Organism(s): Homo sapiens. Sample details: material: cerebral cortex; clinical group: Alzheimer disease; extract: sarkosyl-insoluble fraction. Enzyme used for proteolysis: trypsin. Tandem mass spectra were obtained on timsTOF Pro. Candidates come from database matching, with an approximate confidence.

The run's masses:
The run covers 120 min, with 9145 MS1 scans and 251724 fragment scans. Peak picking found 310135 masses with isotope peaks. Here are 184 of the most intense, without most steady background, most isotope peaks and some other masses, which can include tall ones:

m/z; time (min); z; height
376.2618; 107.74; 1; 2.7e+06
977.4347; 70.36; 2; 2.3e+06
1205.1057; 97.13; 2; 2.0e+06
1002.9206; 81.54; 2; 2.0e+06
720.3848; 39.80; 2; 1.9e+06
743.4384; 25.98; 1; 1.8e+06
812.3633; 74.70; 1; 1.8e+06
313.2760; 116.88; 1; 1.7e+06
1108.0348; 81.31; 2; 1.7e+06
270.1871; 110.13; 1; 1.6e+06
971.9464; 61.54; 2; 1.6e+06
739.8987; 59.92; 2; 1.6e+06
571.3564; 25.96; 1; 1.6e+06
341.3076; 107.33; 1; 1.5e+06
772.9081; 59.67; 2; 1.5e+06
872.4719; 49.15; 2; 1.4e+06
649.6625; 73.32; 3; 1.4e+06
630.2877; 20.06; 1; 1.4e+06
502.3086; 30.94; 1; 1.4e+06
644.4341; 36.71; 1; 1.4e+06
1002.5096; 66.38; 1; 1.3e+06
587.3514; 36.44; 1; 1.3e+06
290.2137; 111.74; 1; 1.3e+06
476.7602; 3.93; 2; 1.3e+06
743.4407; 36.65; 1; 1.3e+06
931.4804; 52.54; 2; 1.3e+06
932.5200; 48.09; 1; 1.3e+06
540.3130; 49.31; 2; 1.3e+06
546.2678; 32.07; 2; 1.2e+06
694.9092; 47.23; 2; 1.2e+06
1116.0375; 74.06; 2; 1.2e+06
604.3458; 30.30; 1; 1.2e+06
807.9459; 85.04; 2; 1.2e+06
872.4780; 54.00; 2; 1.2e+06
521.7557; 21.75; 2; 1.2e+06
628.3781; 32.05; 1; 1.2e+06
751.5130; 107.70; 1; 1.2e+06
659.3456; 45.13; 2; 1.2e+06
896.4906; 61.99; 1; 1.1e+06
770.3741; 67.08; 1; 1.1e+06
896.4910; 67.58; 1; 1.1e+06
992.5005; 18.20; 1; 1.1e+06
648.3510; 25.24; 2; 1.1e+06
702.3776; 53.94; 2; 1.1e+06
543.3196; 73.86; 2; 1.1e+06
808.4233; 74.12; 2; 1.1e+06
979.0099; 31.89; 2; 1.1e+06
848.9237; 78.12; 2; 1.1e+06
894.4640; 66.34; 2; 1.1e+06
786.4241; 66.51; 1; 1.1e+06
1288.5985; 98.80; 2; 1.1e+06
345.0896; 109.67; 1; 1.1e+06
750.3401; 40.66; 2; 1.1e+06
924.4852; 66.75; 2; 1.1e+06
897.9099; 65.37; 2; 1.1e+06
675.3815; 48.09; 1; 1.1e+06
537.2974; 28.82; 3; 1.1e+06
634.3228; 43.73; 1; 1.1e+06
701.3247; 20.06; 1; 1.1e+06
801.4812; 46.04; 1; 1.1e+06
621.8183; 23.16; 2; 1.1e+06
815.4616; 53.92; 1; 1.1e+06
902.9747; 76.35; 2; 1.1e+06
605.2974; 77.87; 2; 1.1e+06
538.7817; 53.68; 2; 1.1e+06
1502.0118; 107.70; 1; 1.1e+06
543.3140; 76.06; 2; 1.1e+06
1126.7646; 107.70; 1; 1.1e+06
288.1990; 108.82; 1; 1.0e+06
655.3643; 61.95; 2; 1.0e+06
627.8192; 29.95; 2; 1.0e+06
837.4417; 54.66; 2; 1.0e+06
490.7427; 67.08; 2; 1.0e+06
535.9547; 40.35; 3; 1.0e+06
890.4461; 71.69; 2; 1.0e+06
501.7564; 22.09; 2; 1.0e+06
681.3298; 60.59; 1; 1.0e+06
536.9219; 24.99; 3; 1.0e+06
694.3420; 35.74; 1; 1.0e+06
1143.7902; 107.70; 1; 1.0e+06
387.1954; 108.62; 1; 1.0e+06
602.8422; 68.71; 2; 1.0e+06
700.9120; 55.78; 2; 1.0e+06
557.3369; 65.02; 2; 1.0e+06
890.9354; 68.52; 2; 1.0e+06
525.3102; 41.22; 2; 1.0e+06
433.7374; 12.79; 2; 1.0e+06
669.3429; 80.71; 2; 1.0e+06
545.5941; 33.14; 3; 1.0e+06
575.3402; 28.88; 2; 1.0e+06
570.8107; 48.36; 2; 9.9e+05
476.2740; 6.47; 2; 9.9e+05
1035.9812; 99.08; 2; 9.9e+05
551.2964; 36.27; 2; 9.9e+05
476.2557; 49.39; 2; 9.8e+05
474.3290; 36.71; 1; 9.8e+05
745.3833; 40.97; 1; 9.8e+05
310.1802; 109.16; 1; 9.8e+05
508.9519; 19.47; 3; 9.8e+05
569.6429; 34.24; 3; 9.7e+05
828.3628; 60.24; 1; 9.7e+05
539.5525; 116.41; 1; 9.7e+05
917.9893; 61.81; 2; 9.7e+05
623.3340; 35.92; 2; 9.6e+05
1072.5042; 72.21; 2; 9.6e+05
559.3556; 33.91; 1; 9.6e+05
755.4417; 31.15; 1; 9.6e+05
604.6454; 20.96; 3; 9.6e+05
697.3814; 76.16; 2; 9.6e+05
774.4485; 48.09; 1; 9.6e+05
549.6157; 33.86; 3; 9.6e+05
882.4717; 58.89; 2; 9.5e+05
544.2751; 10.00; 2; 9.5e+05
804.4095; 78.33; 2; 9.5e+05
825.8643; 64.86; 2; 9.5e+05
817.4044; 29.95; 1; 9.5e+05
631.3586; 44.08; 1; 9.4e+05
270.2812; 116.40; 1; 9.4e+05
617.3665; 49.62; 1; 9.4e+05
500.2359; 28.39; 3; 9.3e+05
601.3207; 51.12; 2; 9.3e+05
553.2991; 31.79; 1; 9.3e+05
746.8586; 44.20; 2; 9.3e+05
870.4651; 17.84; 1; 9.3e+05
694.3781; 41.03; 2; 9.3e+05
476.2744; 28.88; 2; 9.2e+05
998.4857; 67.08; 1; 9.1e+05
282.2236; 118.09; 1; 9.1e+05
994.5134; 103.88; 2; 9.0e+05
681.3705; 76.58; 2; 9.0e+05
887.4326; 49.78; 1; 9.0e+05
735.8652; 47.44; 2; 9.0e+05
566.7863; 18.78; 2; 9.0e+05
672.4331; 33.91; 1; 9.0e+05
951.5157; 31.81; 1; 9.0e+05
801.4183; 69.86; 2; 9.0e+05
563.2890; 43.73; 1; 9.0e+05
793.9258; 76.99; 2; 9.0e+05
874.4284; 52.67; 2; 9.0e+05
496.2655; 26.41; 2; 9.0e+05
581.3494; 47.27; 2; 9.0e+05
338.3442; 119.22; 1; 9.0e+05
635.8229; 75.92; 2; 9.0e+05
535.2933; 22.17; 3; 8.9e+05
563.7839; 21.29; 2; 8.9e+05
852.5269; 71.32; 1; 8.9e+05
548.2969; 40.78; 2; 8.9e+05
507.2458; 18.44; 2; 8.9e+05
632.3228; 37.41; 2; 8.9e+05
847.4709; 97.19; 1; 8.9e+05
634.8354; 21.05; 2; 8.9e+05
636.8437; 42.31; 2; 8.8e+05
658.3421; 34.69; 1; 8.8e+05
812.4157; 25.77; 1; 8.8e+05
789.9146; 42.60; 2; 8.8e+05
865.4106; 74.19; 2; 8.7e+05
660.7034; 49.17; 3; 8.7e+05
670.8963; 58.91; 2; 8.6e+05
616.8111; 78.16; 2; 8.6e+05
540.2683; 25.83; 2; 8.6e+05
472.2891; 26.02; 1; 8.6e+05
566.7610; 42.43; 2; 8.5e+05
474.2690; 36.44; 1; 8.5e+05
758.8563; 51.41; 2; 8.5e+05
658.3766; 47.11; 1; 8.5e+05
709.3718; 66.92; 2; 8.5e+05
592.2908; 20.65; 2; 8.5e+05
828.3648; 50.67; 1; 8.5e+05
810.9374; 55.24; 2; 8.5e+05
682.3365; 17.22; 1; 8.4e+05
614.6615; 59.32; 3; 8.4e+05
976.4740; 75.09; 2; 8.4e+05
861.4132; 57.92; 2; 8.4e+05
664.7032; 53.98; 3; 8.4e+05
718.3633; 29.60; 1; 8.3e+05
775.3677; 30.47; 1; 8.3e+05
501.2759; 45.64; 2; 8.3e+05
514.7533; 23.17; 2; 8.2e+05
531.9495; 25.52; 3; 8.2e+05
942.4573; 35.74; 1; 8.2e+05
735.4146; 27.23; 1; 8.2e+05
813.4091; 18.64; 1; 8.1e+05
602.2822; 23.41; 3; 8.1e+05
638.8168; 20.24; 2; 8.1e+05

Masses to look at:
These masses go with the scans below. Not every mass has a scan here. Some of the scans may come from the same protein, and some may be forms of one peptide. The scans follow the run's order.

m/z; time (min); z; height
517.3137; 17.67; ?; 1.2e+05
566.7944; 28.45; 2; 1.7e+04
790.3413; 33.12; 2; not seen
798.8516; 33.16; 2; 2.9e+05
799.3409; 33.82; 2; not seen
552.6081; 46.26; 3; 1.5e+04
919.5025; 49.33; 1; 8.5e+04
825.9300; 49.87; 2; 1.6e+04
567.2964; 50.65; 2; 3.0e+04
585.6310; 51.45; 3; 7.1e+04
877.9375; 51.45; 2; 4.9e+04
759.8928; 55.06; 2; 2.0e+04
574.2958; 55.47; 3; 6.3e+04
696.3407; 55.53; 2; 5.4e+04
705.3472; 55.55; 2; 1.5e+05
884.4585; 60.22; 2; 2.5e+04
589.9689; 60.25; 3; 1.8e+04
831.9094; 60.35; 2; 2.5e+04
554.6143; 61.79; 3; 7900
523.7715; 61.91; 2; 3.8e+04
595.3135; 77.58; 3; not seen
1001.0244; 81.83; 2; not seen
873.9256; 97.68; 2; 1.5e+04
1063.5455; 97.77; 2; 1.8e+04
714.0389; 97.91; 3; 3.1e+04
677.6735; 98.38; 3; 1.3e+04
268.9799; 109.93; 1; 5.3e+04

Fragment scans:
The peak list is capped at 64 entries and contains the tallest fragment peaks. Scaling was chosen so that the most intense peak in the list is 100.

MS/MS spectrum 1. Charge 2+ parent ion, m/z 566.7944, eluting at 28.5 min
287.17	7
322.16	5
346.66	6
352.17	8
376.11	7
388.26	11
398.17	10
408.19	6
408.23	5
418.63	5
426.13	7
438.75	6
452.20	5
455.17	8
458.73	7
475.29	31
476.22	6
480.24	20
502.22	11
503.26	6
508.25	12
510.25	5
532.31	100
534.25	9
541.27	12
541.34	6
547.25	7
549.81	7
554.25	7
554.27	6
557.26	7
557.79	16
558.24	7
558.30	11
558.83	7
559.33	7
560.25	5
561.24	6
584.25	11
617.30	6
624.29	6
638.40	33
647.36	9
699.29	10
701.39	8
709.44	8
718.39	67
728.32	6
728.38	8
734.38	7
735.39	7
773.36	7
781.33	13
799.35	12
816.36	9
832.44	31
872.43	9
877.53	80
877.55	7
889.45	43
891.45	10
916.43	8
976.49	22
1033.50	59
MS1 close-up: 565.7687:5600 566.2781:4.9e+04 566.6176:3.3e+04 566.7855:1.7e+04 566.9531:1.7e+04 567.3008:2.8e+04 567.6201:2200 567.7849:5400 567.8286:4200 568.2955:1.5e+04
Candidates, best first:
  VGSGNWGSAVAK: very high
Protein: Glycerol-3-phosphate dehydrogenase 1-like protein (GPD1L, Q8N335)
Annotated peaks: y4 = 388.26, y5 = 475.29, y6 = 532.31, y7 = 718.39, y8 = 832.44, y9 = 889.45, y10 = 976.49, y11 = 1033.50, b9 = 816.36, y9-NH3 = 872.43, y10-NH3^2 = 480.24, y11-H2O^2 = 508.25, b5-NH3 = 398.17, b6-NH3 = 584.25, p-H2O^2 = 557.79

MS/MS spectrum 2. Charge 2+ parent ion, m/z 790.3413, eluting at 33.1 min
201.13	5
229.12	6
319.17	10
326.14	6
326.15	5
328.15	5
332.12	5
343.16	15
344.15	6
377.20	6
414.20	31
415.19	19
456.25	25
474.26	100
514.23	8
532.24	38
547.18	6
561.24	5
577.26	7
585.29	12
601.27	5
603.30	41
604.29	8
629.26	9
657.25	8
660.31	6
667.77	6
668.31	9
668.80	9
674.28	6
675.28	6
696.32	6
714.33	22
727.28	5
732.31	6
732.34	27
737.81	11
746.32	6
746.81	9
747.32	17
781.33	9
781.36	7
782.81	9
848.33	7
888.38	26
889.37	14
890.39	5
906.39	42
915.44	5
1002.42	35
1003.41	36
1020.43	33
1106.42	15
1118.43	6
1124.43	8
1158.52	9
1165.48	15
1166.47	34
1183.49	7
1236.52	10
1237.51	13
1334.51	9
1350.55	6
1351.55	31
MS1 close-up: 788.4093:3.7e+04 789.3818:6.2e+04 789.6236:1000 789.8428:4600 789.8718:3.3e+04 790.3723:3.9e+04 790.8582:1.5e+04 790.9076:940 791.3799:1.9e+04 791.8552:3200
Candidates, best first:
  DINAYN(-17.03)C(+71.04)EEPTEK: moderate
Protein: Peroxiredoxin-6 (PRDX6, P30041), if the peptide is right
Annotated peaks: y3 = 377.20, y4 = 474.26, y5 = 603.30, y6 = 732.34, y7 = 906.39, y8 = 1003.41, y9 = 1166.47, y10 = 1237.51, y11 = 1351.55, b2 = 229.12, b3 = 343.16, b4 = 414.20, b5 = 577.26, b6 = 674.28, b7 = 848.33, b9 = 1106.42, y4-H2O = 456.25, y5-H2O = 585.29, y6-H2O = 714.33, y7-H2O = 888.38, y7-NH3 = 889.37, y11-NH3 = 1334.51, y11-NH3^2 = 667.77, b3-NH3 = 326.14, b6-NH3 = 657.25, a2 = 201.13, p-H2O^2 = 781.33, internal EPT = 328.15

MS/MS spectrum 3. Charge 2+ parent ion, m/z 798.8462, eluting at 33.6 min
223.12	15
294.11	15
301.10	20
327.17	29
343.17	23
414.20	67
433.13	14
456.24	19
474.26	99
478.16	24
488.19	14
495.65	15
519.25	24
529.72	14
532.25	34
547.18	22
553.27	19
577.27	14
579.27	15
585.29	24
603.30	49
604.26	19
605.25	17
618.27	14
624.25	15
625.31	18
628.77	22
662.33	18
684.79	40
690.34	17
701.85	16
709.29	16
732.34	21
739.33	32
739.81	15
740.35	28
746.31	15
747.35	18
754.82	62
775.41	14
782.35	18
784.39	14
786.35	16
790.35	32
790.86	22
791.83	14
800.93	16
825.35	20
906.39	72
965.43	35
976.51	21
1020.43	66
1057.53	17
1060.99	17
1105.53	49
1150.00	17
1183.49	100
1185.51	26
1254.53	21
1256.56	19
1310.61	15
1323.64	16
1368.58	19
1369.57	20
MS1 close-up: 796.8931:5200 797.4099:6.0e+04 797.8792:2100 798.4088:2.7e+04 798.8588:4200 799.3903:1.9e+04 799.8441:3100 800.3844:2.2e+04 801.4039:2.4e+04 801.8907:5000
Candidates, best first:
  DINAYNC(+71.04)EEPTEK: very high
Protein: Peroxiredoxin-6 (PRDX6, P30041)
Annotated peaks: y4 = 474.26, y5 = 603.30, y6 = 732.34, y7 = 906.39, y8 = 1020.43, y9 = 1183.49, y10 = 1254.53, y11 = 1368.58, y11^2 = 684.79, b4 = 414.20, b5 = 577.27, y4-H2O = 456.24, y5-H2O = 585.29, internal NC(+71.04)EE = 547.18, y11+i = 1369.57

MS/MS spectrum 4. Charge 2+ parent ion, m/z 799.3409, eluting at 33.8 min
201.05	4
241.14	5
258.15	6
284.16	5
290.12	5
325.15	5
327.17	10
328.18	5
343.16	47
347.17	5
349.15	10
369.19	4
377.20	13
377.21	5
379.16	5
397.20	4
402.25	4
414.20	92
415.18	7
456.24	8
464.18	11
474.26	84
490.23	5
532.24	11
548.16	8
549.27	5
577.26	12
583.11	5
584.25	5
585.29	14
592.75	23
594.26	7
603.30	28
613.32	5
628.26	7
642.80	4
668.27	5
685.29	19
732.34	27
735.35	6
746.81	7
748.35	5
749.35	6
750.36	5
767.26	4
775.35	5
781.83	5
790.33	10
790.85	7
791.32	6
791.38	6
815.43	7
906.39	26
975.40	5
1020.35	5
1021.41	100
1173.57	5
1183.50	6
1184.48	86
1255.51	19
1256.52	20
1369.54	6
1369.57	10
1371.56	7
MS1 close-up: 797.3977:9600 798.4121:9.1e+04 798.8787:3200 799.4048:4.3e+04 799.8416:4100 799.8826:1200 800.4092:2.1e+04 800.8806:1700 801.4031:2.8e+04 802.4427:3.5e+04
Compared with scan 3, this peptide measures about 0.99 Da heavier. The peaks in common include that scan's b4, b5, y4, y5, y6 and y7. Shifted by that mass, divided by the ion's charge: that scan's y8 to 1021.41, y9 to 1184.48, y10 to 1255.51, y11 to 1369.57, y11^2 to 685.29.
Candidates, best first:
  DINAYN(+0.98)C(+71.04)EEPTEK: very high
Protein: Peroxiredoxin-6 (PRDX6, P30041)
Annotated peaks: y3 = 377.20, y4 = 474.26, y5 = 603.30, y6 = 732.34, y7 = 906.39, y8 = 1021.41, y9 = 1184.48, y9^2 = 592.75, y10 = 1255.51, y10^2 = 628.26, y11 = 1369.57, y11^2 = 685.29, b3 = 343.16, b4 = 414.20, b5 = 577.26, y2-H2O = 258.15, y4-H2O = 456.24, y5-H2O = 585.29, b3-H2O = 325.15, a5 = 549.27, p-H2O^2 = 790.33, internal NAYN(+0.98) = 464.18, y10+i = 1256.52

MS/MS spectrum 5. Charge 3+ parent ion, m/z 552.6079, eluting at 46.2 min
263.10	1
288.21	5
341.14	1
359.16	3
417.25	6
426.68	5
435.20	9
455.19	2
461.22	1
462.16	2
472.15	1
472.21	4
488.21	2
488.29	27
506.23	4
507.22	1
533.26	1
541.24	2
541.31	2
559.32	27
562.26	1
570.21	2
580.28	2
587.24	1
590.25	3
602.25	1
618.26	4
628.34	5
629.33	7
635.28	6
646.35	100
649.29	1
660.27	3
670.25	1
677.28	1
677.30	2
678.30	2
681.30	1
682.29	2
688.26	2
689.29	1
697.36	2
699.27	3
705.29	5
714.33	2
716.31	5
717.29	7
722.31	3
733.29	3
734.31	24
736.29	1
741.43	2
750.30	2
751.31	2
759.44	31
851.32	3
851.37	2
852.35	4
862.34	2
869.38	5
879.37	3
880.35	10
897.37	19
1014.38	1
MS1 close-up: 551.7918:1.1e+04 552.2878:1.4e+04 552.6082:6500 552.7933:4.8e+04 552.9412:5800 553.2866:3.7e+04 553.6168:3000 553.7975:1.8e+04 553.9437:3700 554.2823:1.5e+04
Candidates, best first:
  FDKDGNGYISAAELR: very high
Protein: Calmodulin-1 (CALM1, P0DP23)
Annotated peaks: y2 = 288.21, y3 = 417.25, y4 = 488.29, y5 = 559.32, y6 = 646.35, y7 = 759.44, y13^2 = 697.36, b2 = 263.10, b4 = 506.23, b6 = 677.28, b7 = 734.31, b8 = 897.37, y5-H2O = 541.31, y6-H2O = 628.34, y7-H2O = 741.43, b4-H2O = 488.21, b7-H2O = 716.31, b7-NH3 = 717.29, b8-H2O = 879.37, b8-NH3 = 880.35, a8 = 869.38, internal DKD = 359.16

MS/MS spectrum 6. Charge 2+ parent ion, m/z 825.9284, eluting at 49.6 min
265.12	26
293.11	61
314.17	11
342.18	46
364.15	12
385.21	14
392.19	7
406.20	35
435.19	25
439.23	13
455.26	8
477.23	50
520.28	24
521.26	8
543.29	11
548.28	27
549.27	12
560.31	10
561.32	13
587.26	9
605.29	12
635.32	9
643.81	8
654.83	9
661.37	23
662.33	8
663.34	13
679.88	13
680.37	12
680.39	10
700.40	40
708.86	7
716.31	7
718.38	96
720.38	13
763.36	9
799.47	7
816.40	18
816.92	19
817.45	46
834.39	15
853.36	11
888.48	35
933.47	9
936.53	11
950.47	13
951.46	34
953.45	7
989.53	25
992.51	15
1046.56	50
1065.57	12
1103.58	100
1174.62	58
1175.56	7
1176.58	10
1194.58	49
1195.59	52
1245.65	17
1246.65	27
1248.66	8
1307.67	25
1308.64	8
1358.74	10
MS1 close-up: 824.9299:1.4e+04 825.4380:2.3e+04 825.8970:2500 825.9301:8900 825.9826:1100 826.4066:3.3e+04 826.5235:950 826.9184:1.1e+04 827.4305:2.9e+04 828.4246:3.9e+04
Candidates, best first:
  YELAAGGTAVGTGLNTR: very high
Protein: Fumarate hydratase, mitochondrial (FH, P07954)
Annotated peaks: y5 = 560.31, y6 = 661.37, y7 = 718.38, y8 = 817.45, y9 = 888.48, y10 = 989.53, y11 = 1046.56, y12 = 1103.58, y13 = 1174.62, y14 = 1245.65, y15 = 1358.74, y15^2 = 679.88, b2 = 293.11, b3 = 406.20, b4 = 477.23, b5 = 548.28, b6 = 605.29, b7 = 662.33, b8 = 763.36, b9 = 834.39, b10 = 933.47, y5-NH3 = 543.29, b9-H2O = 816.40, a2 = 265.12, a5 = 520.28, p-H2O^2 = 816.92, internal ELA = 314.17, internal ELAA = 385.21

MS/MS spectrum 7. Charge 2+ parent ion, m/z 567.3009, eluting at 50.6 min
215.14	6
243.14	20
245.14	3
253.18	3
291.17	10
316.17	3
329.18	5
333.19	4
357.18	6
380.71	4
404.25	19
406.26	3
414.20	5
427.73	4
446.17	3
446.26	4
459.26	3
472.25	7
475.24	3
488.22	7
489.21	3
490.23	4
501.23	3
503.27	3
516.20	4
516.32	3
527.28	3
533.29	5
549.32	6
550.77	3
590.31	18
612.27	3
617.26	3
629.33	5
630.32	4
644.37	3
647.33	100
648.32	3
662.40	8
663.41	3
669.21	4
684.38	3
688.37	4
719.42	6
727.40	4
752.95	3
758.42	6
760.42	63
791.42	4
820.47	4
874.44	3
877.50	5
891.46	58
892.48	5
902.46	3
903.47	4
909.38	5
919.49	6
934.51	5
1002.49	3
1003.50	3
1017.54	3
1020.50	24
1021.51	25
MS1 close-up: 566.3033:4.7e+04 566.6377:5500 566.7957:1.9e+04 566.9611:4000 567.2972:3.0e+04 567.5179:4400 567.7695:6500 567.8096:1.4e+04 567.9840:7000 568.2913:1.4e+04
Candidates, best first:
  IEMLGGELGSK: very high
Protein: Fumarate hydratase, mitochondrial (FH, P07954)
Annotated peaks: y3 = 291.17, y4 = 404.25, y5 = 533.29, y6 = 590.31, y7 = 647.33, y8 = 760.42, y8^2 = 380.71, y9 = 891.46, y10 = 1020.50, b2 = 243.14, y7-H2O = 629.33, y9-NH3 = 874.44, y10-H2O = 1002.49, a2 = 215.14, internal LGGE = 357.18, y10-H2O+i = 1003.50, y10+i = 1021.51

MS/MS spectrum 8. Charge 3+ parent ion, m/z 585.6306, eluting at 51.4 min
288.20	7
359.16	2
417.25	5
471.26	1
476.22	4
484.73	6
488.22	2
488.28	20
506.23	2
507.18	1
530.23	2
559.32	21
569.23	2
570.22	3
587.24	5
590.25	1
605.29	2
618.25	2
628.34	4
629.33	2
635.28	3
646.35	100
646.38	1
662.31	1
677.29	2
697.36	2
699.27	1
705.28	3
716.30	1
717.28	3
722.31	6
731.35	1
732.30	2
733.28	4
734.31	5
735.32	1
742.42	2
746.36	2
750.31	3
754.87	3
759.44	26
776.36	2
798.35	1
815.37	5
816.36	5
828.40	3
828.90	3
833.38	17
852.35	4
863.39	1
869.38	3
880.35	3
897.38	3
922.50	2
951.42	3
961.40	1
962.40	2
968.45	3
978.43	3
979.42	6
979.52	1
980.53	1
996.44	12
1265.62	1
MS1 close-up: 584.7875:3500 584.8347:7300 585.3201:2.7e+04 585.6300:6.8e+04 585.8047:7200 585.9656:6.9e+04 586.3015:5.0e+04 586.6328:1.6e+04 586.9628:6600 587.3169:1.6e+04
Relative to scan 5, this peptide measures about 99.07 Da heavier. Shared peaks include scan 5's y2, y3, y4, y5, y6, y7 and y13^2. Moved by the same mass: scan 5's b4 to 605.29 (b5 here), b6 to 776.36 (b7 here), b7 to 833.38 (b8 here), b8 to 996.44 (b9 here).
Candidates, best first:
  VFDKDGNGYISAAELR: very high
Protein: Calmodulin-1 (CALM1, P0DP23)
Annotated peaks: y2 = 288.20, y3 = 417.25, y4 = 488.28, y5 = 559.32, y6 = 646.35, y7 = 759.44, y8 = 922.50, y9 = 979.52, y12 = 1265.62, y13^2 = 697.36, y14^2 = 754.87, y15^2 = 828.40, b5 = 605.29, b6 = 662.31, b7 = 776.36, b8 = 833.38, b9 = 996.44, y4-NH3 = 471.26, y6-H2O = 628.34, y6-NH3 = 629.33, y7-NH3 = 742.42, y14-NH3^2 = 746.36, b8-H2O = 815.37, b8-NH3 = 816.36, b9-H2O = 978.43, b9-NH3 = 979.42, a9 = 968.45, internal DKD = 359.16, y15^2+i = 828.90, y9+i = 980.53

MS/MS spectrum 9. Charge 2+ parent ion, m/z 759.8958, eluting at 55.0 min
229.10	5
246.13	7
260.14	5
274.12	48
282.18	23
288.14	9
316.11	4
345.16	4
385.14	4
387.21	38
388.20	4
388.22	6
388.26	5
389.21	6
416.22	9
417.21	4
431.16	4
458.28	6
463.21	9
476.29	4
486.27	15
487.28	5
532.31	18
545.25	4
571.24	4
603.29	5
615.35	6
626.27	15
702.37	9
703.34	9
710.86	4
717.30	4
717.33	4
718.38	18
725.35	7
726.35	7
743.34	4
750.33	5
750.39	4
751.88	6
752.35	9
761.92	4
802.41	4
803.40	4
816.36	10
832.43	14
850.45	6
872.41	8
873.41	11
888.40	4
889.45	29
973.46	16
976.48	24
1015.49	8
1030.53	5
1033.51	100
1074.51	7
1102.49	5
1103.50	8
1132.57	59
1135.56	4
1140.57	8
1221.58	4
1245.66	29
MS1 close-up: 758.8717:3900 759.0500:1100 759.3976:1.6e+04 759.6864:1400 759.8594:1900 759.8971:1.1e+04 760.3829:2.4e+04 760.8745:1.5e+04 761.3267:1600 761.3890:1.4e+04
Against scan 1, this peptide measures about 386.20 Da heavier. The peaks in common include scan 1's y4, y6, y7, y8, y9, y10 and y11.
Candidates, best first:
  VC(+71.04)IVGSGNWGSAVAK: very high
Protein: Glycerol-3-phosphate dehydrogenase 1-like protein (GPD1L, Q8N335)
Annotated peaks: y4 = 388.26, y6 = 532.31, y7 = 718.38, y8 = 832.43, y9 = 889.45, y10 = 976.48, y11 = 1033.51, y12 = 1132.57, y13 = 1245.66, b2 = 274.12, b3 = 387.21, b4 = 486.27, y11-H2O = 1015.49, a2 = 246.13, a4 = 458.28, internal C(+71.04)I-CO = 260.14, internal C(+71.04)I = 288.14

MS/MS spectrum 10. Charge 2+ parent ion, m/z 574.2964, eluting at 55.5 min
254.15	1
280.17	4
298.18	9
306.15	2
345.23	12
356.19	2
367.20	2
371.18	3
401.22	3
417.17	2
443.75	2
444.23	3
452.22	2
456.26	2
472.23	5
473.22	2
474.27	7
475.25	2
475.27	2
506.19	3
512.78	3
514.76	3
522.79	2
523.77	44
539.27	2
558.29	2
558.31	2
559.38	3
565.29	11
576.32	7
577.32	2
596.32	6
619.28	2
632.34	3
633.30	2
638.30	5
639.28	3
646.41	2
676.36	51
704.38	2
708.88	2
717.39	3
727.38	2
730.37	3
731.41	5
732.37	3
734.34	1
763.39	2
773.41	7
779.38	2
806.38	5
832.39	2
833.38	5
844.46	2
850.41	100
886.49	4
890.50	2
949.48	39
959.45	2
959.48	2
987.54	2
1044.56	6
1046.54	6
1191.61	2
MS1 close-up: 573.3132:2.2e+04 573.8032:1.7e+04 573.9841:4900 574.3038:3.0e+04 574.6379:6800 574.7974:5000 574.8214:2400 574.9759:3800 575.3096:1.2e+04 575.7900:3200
Candidates, best first:
  TPVC(+71.04)TTELGR: very high
Protein: Peroxiredoxin-6 (PRDX6, P30041)
Annotated peaks: y3 = 345.23, y4 = 474.27, y6 = 676.36, y7 = 850.41, y8 = 949.48, y8^2 = 475.25, y9 = 1046.54, y9^2 = 523.77, b3 = 298.18, b4 = 472.23, y4-H2O = 456.26, y5-NH3 = 558.29, y7-H2O = 832.39, y7-NH3 = 833.38, y9-H2O^2 = 514.76, b3-H2O = 280.17, a4 = 444.23, p-H2O^2 = 565.29, internal PVC(+71.04) = 371.18, internal C(+71.04)TTE = 506.19

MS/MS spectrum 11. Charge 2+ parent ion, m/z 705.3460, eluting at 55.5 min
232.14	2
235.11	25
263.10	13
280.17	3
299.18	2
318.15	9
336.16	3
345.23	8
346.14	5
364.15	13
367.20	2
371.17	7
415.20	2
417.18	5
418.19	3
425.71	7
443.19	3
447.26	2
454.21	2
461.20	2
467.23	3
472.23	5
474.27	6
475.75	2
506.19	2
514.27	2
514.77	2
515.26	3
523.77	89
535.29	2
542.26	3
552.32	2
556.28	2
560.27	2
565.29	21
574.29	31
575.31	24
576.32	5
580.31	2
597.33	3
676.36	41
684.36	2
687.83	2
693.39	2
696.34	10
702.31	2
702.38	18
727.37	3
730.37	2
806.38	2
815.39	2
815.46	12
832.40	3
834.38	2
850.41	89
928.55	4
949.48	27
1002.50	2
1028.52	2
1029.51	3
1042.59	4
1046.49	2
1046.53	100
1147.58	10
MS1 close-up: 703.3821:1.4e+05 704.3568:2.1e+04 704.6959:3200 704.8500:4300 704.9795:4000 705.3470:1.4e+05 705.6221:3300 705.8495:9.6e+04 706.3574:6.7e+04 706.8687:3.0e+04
Compared with scan 10, the neutral mass is about 262.10 Da heavier. Shared peaks include scan 10's y3, y4, y6, y7, y8, y9 and y9^2. Shifted by that mass: scan 10's b3 to 560.27 (b5 here).
Candidates, best first:
  DFTPVC(+71.04)TTELGR: very high
Protein: Peroxiredoxin-6 (PRDX6, P30041)
Annotated peaks: y2 = 232.14, y3 = 345.23, y4 = 474.27, y5 = 575.31, y6 = 676.36, y7 = 850.41, y7^2 = 425.71, y8 = 949.48, y9 = 1046.53, y9^2 = 523.77, y10 = 1147.58, y10^2 = 574.29, b2 = 263.10, b3 = 364.15, b4 = 461.20, b5 = 560.27, y7-H2O = 832.40, y9-H2O = 1028.52, y9-NH3 = 1029.51, y9-H2O^2 = 514.77, y10-H2O^2 = 565.29, b3-H2O = 346.14, b4-H2O = 443.19, b5-H2O = 542.26, a2 = 235.11, a3 = 336.16, p-H2O^2 = 696.34, internal PVC(+71.04) = 371.17, internal TPVC(+71.04) = 472.23, internal C(+71.04)TTE = 506.19, internal PVC(+71.04)TTE = 702.31, y9-H2O^2+i = 515.26

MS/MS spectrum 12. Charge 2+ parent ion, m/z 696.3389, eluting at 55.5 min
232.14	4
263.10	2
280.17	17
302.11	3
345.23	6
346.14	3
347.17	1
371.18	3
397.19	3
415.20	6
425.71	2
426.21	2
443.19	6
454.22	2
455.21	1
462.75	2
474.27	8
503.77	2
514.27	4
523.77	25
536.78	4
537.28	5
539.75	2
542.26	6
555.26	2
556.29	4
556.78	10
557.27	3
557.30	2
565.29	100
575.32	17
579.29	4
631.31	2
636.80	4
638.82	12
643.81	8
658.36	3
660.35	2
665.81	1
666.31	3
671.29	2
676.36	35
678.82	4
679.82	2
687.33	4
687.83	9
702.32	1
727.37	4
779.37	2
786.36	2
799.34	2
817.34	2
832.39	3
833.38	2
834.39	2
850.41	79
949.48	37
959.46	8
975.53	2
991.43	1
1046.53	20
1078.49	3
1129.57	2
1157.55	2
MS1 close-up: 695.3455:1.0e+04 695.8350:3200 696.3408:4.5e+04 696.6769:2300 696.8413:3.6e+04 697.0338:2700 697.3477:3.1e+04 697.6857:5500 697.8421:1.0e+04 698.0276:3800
Against scan 11, the neutral mass is about 18.01 Da lighter. The peaks in common include that scan's y4, y5, y6, y7, y7^2, y8, y9 and y9^2. Shifted by that mass, divided by the ion's charge: scan 11's b3 to 346.14, b4 to 443.19, b5 to 542.26, y10 to 1129.57, y10^2 to 565.29.
Candidates, best first:
  DFT(-18.01)PVC(+71.04)TTELGR: high
Protein: Peroxiredoxin-6 (PRDX6, P30041)
Annotated peaks: y2 = 232.14, y3 = 345.23, y4 = 474.27, y5 = 575.32, y6 = 676.36, y7 = 850.41, y7^2 = 425.71, y8 = 949.48, y9 = 1046.53, y9^2 = 523.77, y10 = 1129.57, y10^2 = 565.29, y11^2 = 638.82, b2 = 263.10, b3 = 346.14, b4 = 443.19, b5 = 542.26, b7 = 817.34, y5-H2O = 557.30, y6-H2O = 658.36, y7-H2O = 832.39, y7-NH3 = 833.38, y10-H2O^2 = 556.29, y10-NH3^2 = 556.78, b7-H2O = 799.34, a4 = 415.20, a5 = 514.27, p-H2O^2 = 687.33, p-NH3^2 = 687.83, internal T(-18.01)PV = 280.17, internal PVC(+71.04) = 371.18, internal T(-18.01)PVC(+71.04) = 454.22, internal PVC(+71.04)TTE = 702.32

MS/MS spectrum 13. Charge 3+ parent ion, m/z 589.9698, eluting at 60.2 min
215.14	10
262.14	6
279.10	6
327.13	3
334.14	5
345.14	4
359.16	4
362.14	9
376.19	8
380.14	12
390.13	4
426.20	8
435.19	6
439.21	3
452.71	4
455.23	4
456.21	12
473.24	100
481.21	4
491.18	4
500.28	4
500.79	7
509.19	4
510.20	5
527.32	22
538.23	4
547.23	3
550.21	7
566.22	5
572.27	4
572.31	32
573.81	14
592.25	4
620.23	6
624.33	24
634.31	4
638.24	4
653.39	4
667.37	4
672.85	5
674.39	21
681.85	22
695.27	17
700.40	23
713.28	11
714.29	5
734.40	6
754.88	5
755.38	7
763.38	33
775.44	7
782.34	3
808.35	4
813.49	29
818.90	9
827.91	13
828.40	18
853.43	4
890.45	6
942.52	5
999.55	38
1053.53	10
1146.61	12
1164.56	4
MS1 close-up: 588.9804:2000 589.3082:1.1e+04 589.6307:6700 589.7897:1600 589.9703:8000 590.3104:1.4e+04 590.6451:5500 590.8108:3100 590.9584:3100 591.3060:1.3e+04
Candidates, best first:
  IEYDTFGELKVPNDK: very high
Protein: Fumarate hydratase, mitochondrial (FH, P07954)
Annotated peaks: y2 = 262.14, y3 = 376.19, y4 = 473.24, y5 = 572.31, y6 = 700.40, y7 = 813.49, y8 = 942.52, y9 = 999.55, y9^2 = 500.28, y10 = 1146.61, y10^2 = 573.81, y11^2 = 624.33, y12^2 = 681.85, y13^2 = 763.38, y14^2 = 827.91, y3-NH3 = 359.16, y4-NH3 = 456.21, y12-H2O^2 = 672.85, y13-NH3^2 = 754.88, y14-H2O^2 = 818.90, b7-H2O = 808.35, a2 = 215.14, internal YD = 279.10, internal PND = 327.13, internal FGE = 334.14, internal YDT-H2O = 362.14, internal YDT = 380.14, internal VPND = 426.20, internal TFGE = 435.19, internal EYDT = 509.19, y13-NH3^2+i = 755.38, y14^2+i = 828.40

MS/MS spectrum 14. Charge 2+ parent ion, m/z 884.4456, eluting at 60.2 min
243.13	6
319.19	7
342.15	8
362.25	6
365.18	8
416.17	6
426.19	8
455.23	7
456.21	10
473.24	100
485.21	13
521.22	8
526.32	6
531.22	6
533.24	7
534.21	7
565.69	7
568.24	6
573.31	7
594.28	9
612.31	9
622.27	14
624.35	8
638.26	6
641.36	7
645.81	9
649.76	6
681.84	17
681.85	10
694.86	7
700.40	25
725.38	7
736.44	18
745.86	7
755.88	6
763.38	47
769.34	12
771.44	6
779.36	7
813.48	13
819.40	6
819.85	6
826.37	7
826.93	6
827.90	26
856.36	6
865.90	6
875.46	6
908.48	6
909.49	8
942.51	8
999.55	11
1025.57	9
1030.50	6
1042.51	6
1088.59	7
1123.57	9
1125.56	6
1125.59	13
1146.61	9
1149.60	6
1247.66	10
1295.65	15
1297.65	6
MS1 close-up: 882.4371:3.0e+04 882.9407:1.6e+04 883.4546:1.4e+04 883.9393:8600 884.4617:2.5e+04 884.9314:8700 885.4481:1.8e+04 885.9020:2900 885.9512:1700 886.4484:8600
The same neutral mass as scan 13, at another charge and at about the same time. Recurring here: scan 13's y6, y7, y8, y9, y10, y12^2, y13^2 and y14^2.
Candidates, best first:
  IEYDTFGELKVPNDK: very high
Protein: Fumarate hydratase, mitochondrial (FH, P07954)
Annotated peaks: y4 = 473.24, y6 = 700.40, y7 = 813.48, y8 = 942.51, y9 = 999.55, y10 = 1146.61, y11 = 1247.66, y12^2 = 681.85, y13^2 = 763.38, y14^2 = 827.90, b2 = 243.13, b4 = 521.22, b5 = 622.27, b6 = 769.34, b7 = 826.37, b11 = 1295.65, y4-H2O = 455.23, y4-NH3 = 456.21, a5 = 594.28

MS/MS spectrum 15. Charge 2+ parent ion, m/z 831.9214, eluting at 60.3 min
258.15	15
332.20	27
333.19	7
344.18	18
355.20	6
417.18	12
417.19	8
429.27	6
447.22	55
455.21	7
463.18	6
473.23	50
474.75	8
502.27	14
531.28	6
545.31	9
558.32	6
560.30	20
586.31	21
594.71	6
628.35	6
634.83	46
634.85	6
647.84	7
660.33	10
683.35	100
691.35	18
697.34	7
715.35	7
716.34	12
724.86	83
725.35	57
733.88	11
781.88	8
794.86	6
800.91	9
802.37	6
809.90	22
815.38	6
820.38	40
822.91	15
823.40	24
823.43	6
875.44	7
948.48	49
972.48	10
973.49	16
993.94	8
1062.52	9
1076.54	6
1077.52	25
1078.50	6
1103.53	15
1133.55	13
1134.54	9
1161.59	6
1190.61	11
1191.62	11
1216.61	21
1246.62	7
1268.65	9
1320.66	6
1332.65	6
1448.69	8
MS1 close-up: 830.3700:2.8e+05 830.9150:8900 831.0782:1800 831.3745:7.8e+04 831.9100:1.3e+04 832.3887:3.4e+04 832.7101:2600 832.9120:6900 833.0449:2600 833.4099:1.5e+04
Candidates, best first:
  TIEELEKEMLN(+0.98)GQK: high
Protein: Glycerol-3-phosphate dehydrogenase 1-like protein (GPD1L, Q8N335)
Annotated peaks: y3 = 332.20, y4 = 447.22, y5 = 560.30, y6 = 691.35, y7 = 820.38, y8 = 948.48, y8^2 = 474.75, y9 = 1077.52, y10 = 1190.61, y11^2 = 660.33, y12 = 1448.69, y12^2 = 724.86, b3 = 344.18, b4 = 473.23, b5 = 586.31, b6 = 715.35, b8 = 972.48, b9 = 1103.53, b10 = 1216.61, y2-NH3 = 258.15, y7-H2O = 802.37, y12-NH3^2 = 716.34, b4-H2O = 455.21, b6-H2O = 697.34, p-H2O^2 = 822.91, p-NH3^2 = 823.40, internal KEML = 502.27, y10+i = 1191.62

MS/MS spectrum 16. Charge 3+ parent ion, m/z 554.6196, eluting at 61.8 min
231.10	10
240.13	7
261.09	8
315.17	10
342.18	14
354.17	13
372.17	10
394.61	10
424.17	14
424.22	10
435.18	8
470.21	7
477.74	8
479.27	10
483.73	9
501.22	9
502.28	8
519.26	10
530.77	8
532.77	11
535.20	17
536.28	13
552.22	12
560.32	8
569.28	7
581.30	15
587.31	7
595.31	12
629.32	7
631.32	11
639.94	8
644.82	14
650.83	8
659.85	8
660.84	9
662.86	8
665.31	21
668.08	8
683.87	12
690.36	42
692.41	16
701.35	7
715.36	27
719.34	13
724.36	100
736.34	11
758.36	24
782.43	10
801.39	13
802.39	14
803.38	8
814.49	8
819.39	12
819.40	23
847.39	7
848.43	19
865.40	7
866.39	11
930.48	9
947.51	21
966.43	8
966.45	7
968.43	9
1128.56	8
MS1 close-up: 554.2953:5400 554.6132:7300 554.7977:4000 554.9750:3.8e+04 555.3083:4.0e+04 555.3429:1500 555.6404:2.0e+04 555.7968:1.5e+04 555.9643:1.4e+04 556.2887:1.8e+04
Compared with scan 15, this peptide measures about 0.99 Da lighter. Shared peaks include that scan's b6. Shifted by that mass, divided by the ion's charge: scan 15's y6 to 690.36, y7 to 819.40, y11^2 to 659.85, y12^2 to 724.36.
Candidates, best first:
  TIEELEKEMLNGQK: very high
Protein: Glycerol-3-phosphate dehydrogenase 1-like protein (GPD1L, Q8N335)
Annotated peaks: y6 = 690.36, y7 = 819.40, y8 = 947.51, y10^2 = 595.31, y11^2 = 659.85, y12^2 = 724.36, b6 = 715.36, b13^2 = 758.36, y3-NH3 = 315.17, y7-H2O = 801.39, y8-NH3 = 930.48, y11-H2O^2 = 650.83, b8-H2O^2 = 477.74

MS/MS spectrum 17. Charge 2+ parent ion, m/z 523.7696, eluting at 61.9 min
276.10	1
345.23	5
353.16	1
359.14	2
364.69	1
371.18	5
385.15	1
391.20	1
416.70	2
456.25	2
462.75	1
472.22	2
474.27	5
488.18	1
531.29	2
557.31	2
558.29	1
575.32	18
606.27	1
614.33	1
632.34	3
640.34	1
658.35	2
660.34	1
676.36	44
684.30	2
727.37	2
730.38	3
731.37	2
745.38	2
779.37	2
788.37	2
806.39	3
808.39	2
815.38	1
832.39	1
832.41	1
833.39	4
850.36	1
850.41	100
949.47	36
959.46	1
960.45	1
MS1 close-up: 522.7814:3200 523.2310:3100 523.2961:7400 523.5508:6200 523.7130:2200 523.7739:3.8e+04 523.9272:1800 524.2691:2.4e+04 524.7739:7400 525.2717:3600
Compared with scan 10, this peptide measures about 101.05 Da lighter. Recurring here: scan 10's y3, y4, y6, y7 and y8. Shifted by that mass: scan 10's b4 to 371.18 (b3 here).
Candidates, best first:
  PVC(+71.04)TTELGR: very high
Protein: Peroxiredoxin-6 (PRDX6, P30041)
Annotated peaks: y3 = 345.23, y4 = 474.27, y5 = 575.32, y6 = 676.36, y7 = 850.41, y8 = 949.47, b3 = 371.18, b4 = 472.22, b7 = 815.38, y4-H2O = 456.25, y5-H2O = 557.31, y5-NH3 = 558.29, y6-H2O = 658.35, y7-H2O = 832.39, y7-NH3 = 833.39, y7-H2O^2 = 416.70, b3-H2O = 353.16, b6-H2O = 684.30

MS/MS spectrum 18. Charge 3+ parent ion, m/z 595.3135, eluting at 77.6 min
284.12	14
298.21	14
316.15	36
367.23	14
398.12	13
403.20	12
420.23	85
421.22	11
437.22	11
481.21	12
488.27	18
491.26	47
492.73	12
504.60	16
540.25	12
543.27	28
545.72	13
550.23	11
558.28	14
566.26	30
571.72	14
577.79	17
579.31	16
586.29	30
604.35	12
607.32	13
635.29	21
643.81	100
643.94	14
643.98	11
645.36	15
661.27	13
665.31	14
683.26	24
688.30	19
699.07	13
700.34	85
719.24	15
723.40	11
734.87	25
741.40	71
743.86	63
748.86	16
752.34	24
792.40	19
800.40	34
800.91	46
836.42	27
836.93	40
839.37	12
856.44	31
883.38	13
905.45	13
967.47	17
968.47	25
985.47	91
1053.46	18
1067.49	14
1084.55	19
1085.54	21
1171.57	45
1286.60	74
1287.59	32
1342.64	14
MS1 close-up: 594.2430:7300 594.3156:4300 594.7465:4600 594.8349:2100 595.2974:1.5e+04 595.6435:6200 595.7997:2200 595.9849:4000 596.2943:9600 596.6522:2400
Candidates, best first:
  IALSIDSVEDHLAWSK: very high
Protein: Peroxiredoxin-6 (PRDX6, P30041)
Annotated peaks: y3 = 420.23, y4 = 491.26, y5 = 604.35, y6 = 741.40, y7 = 856.44, y8 = 985.47, y9 = 1084.55, y10 = 1171.57, y10^2 = 586.29, y11 = 1286.60, y11^2 = 643.81, y12^2 = 700.34, y13^2 = 743.86, y14^2 = 800.40, b3 = 298.21, y3-NH3 = 403.20, y6-H2O = 723.40, y8-H2O = 967.47, y10-NH3^2 = 577.79, y11-NH3^2 = 635.29, y13-H2O^2 = 734.87, b4-H2O = 367.23, internal SID = 316.15, internal DHLA = 437.22, y14^2+i = 800.91

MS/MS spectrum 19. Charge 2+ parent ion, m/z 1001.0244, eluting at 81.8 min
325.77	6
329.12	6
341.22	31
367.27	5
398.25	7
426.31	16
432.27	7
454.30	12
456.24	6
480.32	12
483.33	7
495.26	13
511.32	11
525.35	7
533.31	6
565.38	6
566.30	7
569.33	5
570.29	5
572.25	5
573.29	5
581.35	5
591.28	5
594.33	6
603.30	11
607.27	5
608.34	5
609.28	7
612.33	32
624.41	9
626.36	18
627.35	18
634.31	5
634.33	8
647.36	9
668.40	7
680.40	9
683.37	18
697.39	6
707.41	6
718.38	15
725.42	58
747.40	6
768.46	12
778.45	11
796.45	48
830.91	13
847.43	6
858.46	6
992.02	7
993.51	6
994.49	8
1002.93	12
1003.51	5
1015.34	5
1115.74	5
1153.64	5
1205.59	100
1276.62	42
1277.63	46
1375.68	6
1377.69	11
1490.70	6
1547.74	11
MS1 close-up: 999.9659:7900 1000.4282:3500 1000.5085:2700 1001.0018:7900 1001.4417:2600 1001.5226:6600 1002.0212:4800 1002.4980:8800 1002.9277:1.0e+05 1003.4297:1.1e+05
Candidates, best first:
  GGLLLGDVAPNFEANTTVGR: very high
Protein: Peroxiredoxin-6 (PRDX6, P30041)
Annotated peaks: y5 = 533.31, y6 = 647.36, y7 = 718.38, y8 = 847.43, y9 = 994.49, y11 = 1205.59, y11^2 = 603.30, y12 = 1276.62, y13 = 1375.68, y14 = 1490.70, y15 = 1547.74, y16^2 = 830.91, b4 = 341.22, b5 = 454.30, b6 = 511.32, b7 = 626.36, b8 = 725.42, b9 = 796.45, b7-H2O = 608.34, b8-H2O = 707.41, b9-H2O = 778.45, a5 = 426.31, a6 = 483.33, a9 = 768.46, p-H2O^2 = 992.02, y12+i = 1277.63

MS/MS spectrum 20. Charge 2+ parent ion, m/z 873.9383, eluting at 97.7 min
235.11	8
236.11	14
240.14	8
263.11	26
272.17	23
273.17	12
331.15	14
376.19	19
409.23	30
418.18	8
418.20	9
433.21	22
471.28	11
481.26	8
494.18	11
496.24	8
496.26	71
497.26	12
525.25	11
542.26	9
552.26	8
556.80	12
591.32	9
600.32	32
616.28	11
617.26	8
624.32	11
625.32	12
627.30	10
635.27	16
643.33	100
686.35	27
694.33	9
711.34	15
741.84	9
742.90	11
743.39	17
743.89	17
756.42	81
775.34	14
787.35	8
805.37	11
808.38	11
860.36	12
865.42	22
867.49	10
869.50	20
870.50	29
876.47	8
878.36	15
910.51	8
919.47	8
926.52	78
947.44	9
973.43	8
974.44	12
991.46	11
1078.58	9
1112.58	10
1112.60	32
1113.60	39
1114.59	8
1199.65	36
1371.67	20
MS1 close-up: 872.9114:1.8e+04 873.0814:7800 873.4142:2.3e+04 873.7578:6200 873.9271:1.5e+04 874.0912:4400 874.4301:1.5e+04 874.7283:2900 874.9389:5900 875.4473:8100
Candidates, best first:
  DFLGDSWGILFSHPR: very high
Protein: Peroxiredoxin-6 (PRDX6, P30041)
Annotated peaks: y2 = 272.17, y3 = 409.23, y4 = 496.26, y5 = 643.33, y6 = 756.42, y7 = 869.50, y8 = 926.52, y9 = 1112.60, y9^2 = 556.80, y10 = 1199.65, y10^2 = 600.32, y12 = 1371.67, y12^2 = 686.35, y13^2 = 742.90, b2 = 263.11, b3 = 376.19, b4 = 433.21, b6 = 635.27, b8 = 878.36, b9 = 991.46, y5-H2O = 625.32, y10-H2O^2 = 591.32, b6-H2O = 617.26, b8-H2O = 860.36, b9-H2O = 973.43, p-NH3^2 = 865.42, y9+i = 1113.60

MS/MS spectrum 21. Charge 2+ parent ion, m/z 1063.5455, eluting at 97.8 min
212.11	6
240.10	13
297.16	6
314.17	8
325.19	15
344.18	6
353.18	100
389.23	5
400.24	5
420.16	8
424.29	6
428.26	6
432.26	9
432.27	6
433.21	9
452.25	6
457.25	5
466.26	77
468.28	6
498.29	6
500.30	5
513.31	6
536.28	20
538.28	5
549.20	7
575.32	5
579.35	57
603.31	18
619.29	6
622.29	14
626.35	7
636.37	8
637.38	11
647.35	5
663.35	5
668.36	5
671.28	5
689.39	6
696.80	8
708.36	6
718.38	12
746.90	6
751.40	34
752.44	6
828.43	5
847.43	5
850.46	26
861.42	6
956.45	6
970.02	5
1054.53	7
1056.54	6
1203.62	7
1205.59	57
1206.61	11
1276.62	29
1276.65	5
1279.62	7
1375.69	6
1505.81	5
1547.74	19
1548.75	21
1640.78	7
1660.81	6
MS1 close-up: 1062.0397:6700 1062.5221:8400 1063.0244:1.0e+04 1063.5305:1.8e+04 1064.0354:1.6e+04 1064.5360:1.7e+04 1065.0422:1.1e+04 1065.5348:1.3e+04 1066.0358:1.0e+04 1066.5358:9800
Compared with scan 19, this peptide measures about 125.04 Da heavier. The peaks in common include that scan's y6, y7, y8, y11, y12, y13 and y15. Shifted by that mass: scan 19's b4 to 466.26 (b5 here), b5 to 579.35 (b6 here), b6 to 636.37 (b7 here), b7 to 751.40 (b8 here), b8 to 850.46 (b9 here).
Candidates, best first:
  (+27.99)-PGGLLLGDVAPNFEANTTVGR: high
Protein: Peroxiredoxin-6 (PRDX6, P30041)
Annotated peaks: y4 = 432.26, y6 = 647.35, y7 = 718.38, y8 = 847.43, y11 = 1205.59, y12 = 1276.62, y13 = 1375.69, y15 = 1547.74, y16 = 1660.81, b3 = 240.10, b4 = 353.18, b5 = 466.26, b6 = 579.35, b7 = 636.37, b8 = 751.40, b9 = 850.46, a3 = 212.11, p-H2O^2 = 1054.53, y15+i = 1548.75

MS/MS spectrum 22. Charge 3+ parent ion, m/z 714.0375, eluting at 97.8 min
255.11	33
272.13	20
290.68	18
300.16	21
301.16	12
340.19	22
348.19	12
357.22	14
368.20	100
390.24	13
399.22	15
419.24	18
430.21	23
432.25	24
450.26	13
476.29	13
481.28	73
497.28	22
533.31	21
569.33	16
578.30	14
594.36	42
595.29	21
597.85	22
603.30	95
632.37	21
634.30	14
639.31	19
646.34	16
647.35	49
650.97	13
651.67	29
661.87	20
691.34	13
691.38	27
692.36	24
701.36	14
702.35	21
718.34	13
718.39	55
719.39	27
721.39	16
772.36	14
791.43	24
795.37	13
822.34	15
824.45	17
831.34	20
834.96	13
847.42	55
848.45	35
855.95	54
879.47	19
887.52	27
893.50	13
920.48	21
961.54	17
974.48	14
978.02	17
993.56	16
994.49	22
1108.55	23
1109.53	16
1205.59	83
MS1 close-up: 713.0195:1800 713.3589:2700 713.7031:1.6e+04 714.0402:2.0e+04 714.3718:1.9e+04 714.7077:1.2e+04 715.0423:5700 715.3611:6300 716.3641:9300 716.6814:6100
Compared with scan 21, this peptide measures about 14.01 Da heavier. The peaks in common include that scan's y4, y6, y7, y8 and y11.
Candidates, best first:
  (+42.01)-PGGLLLGDVAPNFEANTTVGR: high
Protein: Peroxiredoxin-6 (PRDX6, P30041)
Annotated peaks: y4 = 432.25, y5 = 533.31, y6 = 647.35, y7 = 718.39, y8 = 847.42, y9 = 994.49, y10 = 1108.55, y11 = 1205.59, y11^2 = 603.30, y7-NH3 = 701.36, b7-H2O = 632.37, internal GDV = 272.13, internal LLGD = 399.22, internal APNF = 430.21

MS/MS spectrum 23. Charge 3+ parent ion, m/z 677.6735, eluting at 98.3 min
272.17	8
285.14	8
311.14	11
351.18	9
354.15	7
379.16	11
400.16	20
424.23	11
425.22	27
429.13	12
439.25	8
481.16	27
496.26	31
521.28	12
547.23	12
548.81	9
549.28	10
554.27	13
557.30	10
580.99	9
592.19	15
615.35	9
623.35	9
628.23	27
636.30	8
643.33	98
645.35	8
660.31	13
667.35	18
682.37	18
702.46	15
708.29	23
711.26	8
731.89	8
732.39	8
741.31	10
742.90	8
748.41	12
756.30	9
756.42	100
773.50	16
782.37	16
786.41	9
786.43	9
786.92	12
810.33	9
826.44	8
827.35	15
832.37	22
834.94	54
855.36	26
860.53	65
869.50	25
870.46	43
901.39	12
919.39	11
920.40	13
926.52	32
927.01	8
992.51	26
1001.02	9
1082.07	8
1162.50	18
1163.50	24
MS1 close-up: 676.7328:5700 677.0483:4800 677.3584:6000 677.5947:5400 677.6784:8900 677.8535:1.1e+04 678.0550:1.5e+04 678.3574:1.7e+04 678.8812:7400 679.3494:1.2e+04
Compared with scan 20, this peptide measures about 284.14 Da heavier. Shared peaks include scan 20's y2, y4, y5, y6, y7, y8 and y13^2. Shifted by that mass: scan 20's b2 to 547.23 (b4 here), b3 to 660.31 (b5 here), b6 to 919.39 (b8 here), b8 to 1162.50 (b10 here).
Candidates, best first:
  FHDFLGDSWGILFSHPR: very high
Protein: Peroxiredoxin-6 (PRDX6, P30041)
Annotated peaks: y2 = 272.17, y4 = 496.26, y5 = 643.33, y6 = 756.42, y7 = 869.50, y8 = 926.52, y13^2 = 742.90, b2 = 285.14, b3 = 400.16, b4 = 547.23, b5 = 660.31, b7 = 832.37, b8 = 919.39, b10 = 1162.50, b8-H2O = 901.39, b10+i = 1163.50

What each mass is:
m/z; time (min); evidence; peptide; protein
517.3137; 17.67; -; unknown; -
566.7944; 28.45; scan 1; VGSGNWGSAVAK; GPD1L
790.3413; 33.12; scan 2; DINAYN(-17.03)C(+71.04)EEPTEK (uncertain); PRDX6, if the peptide is right
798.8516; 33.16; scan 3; DINAYNC(+71.04)EEPTEK; PRDX6
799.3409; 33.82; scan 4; DINAYN(+0.98)C(+71.04)EEPTEK; PRDX6
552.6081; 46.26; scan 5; FDKDGNGYISAAELR; CALM1
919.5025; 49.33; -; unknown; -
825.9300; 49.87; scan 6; YELAAGGTAVGTGLNTR; FH
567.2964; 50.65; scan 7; IEMLGGELGSK; FH
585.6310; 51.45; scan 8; VFDKDGNGYISAAELR; CALM1
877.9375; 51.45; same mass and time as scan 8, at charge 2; VFDKDGNGYISAAELR; CALM1
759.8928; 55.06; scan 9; VC(+71.04)IVGSGNWGSAVAK; GPD1L
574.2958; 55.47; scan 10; TPVC(+71.04)TTELGR; PRDX6
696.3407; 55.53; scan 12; DFT(-18.01)PVC(+71.04)TTELGR; PRDX6
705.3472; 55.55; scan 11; DFTPVC(+71.04)TTELGR; PRDX6
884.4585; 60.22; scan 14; IEYDTFGELKVPNDK; FH
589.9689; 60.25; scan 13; IEYDTFGELKVPNDK; FH
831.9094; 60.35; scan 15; TIEELEKEMLN(+0.98)GQK; GPD1L
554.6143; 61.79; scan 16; TIEELEKEMLNGQK; GPD1L
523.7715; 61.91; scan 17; PVC(+71.04)TTELGR; PRDX6
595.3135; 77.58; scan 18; IALSIDSVEDHLAWSK; PRDX6
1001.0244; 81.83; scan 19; GGLLLGDVAPNFEANTTVGR; PRDX6
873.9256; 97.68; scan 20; DFLGDSWGILFSHPR; PRDX6
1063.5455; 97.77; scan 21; (+27.99)-PGGLLLGDVAPNFEANTTVGR; PRDX6
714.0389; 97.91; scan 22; (+42.01)-PGGLLLGDVAPNFEANTTVGR; PRDX6
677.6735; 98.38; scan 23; FHDFLGDSWGILFSHPR; PRDX6
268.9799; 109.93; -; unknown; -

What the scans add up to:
- Scans 1, 9, 15 and 16: 3 peptides of Glycerol-3-phosphate dehydrogenase 1-like protein (GPD1L, Q8N335). These scans cover residues 8-22 and 285-298 of its 351 residues.
- Scans 3, 4, 10, 11, 12, 17, 18, 19, 20, 21, 22 and 23: 9 peptides of Peroxiredoxin-6 (PRDX6, P30041). These scans cover residues 2-22, 25-53 and 69-97 of its 224 residues. Scan 2 may belong here too.
- Scans 5 and 8: 2 peptides of Calmodulin-1 (CALM1, P0DP23). These scans cover residues 92-107 of its 149 residues.
- Scans 6, 7, 13 and 14: 3 peptides of Fumarate hydratase, mitochondrial (FH, P07954). These scans cover residues 52-66, 162-172 and 270-286 of its 510 residues.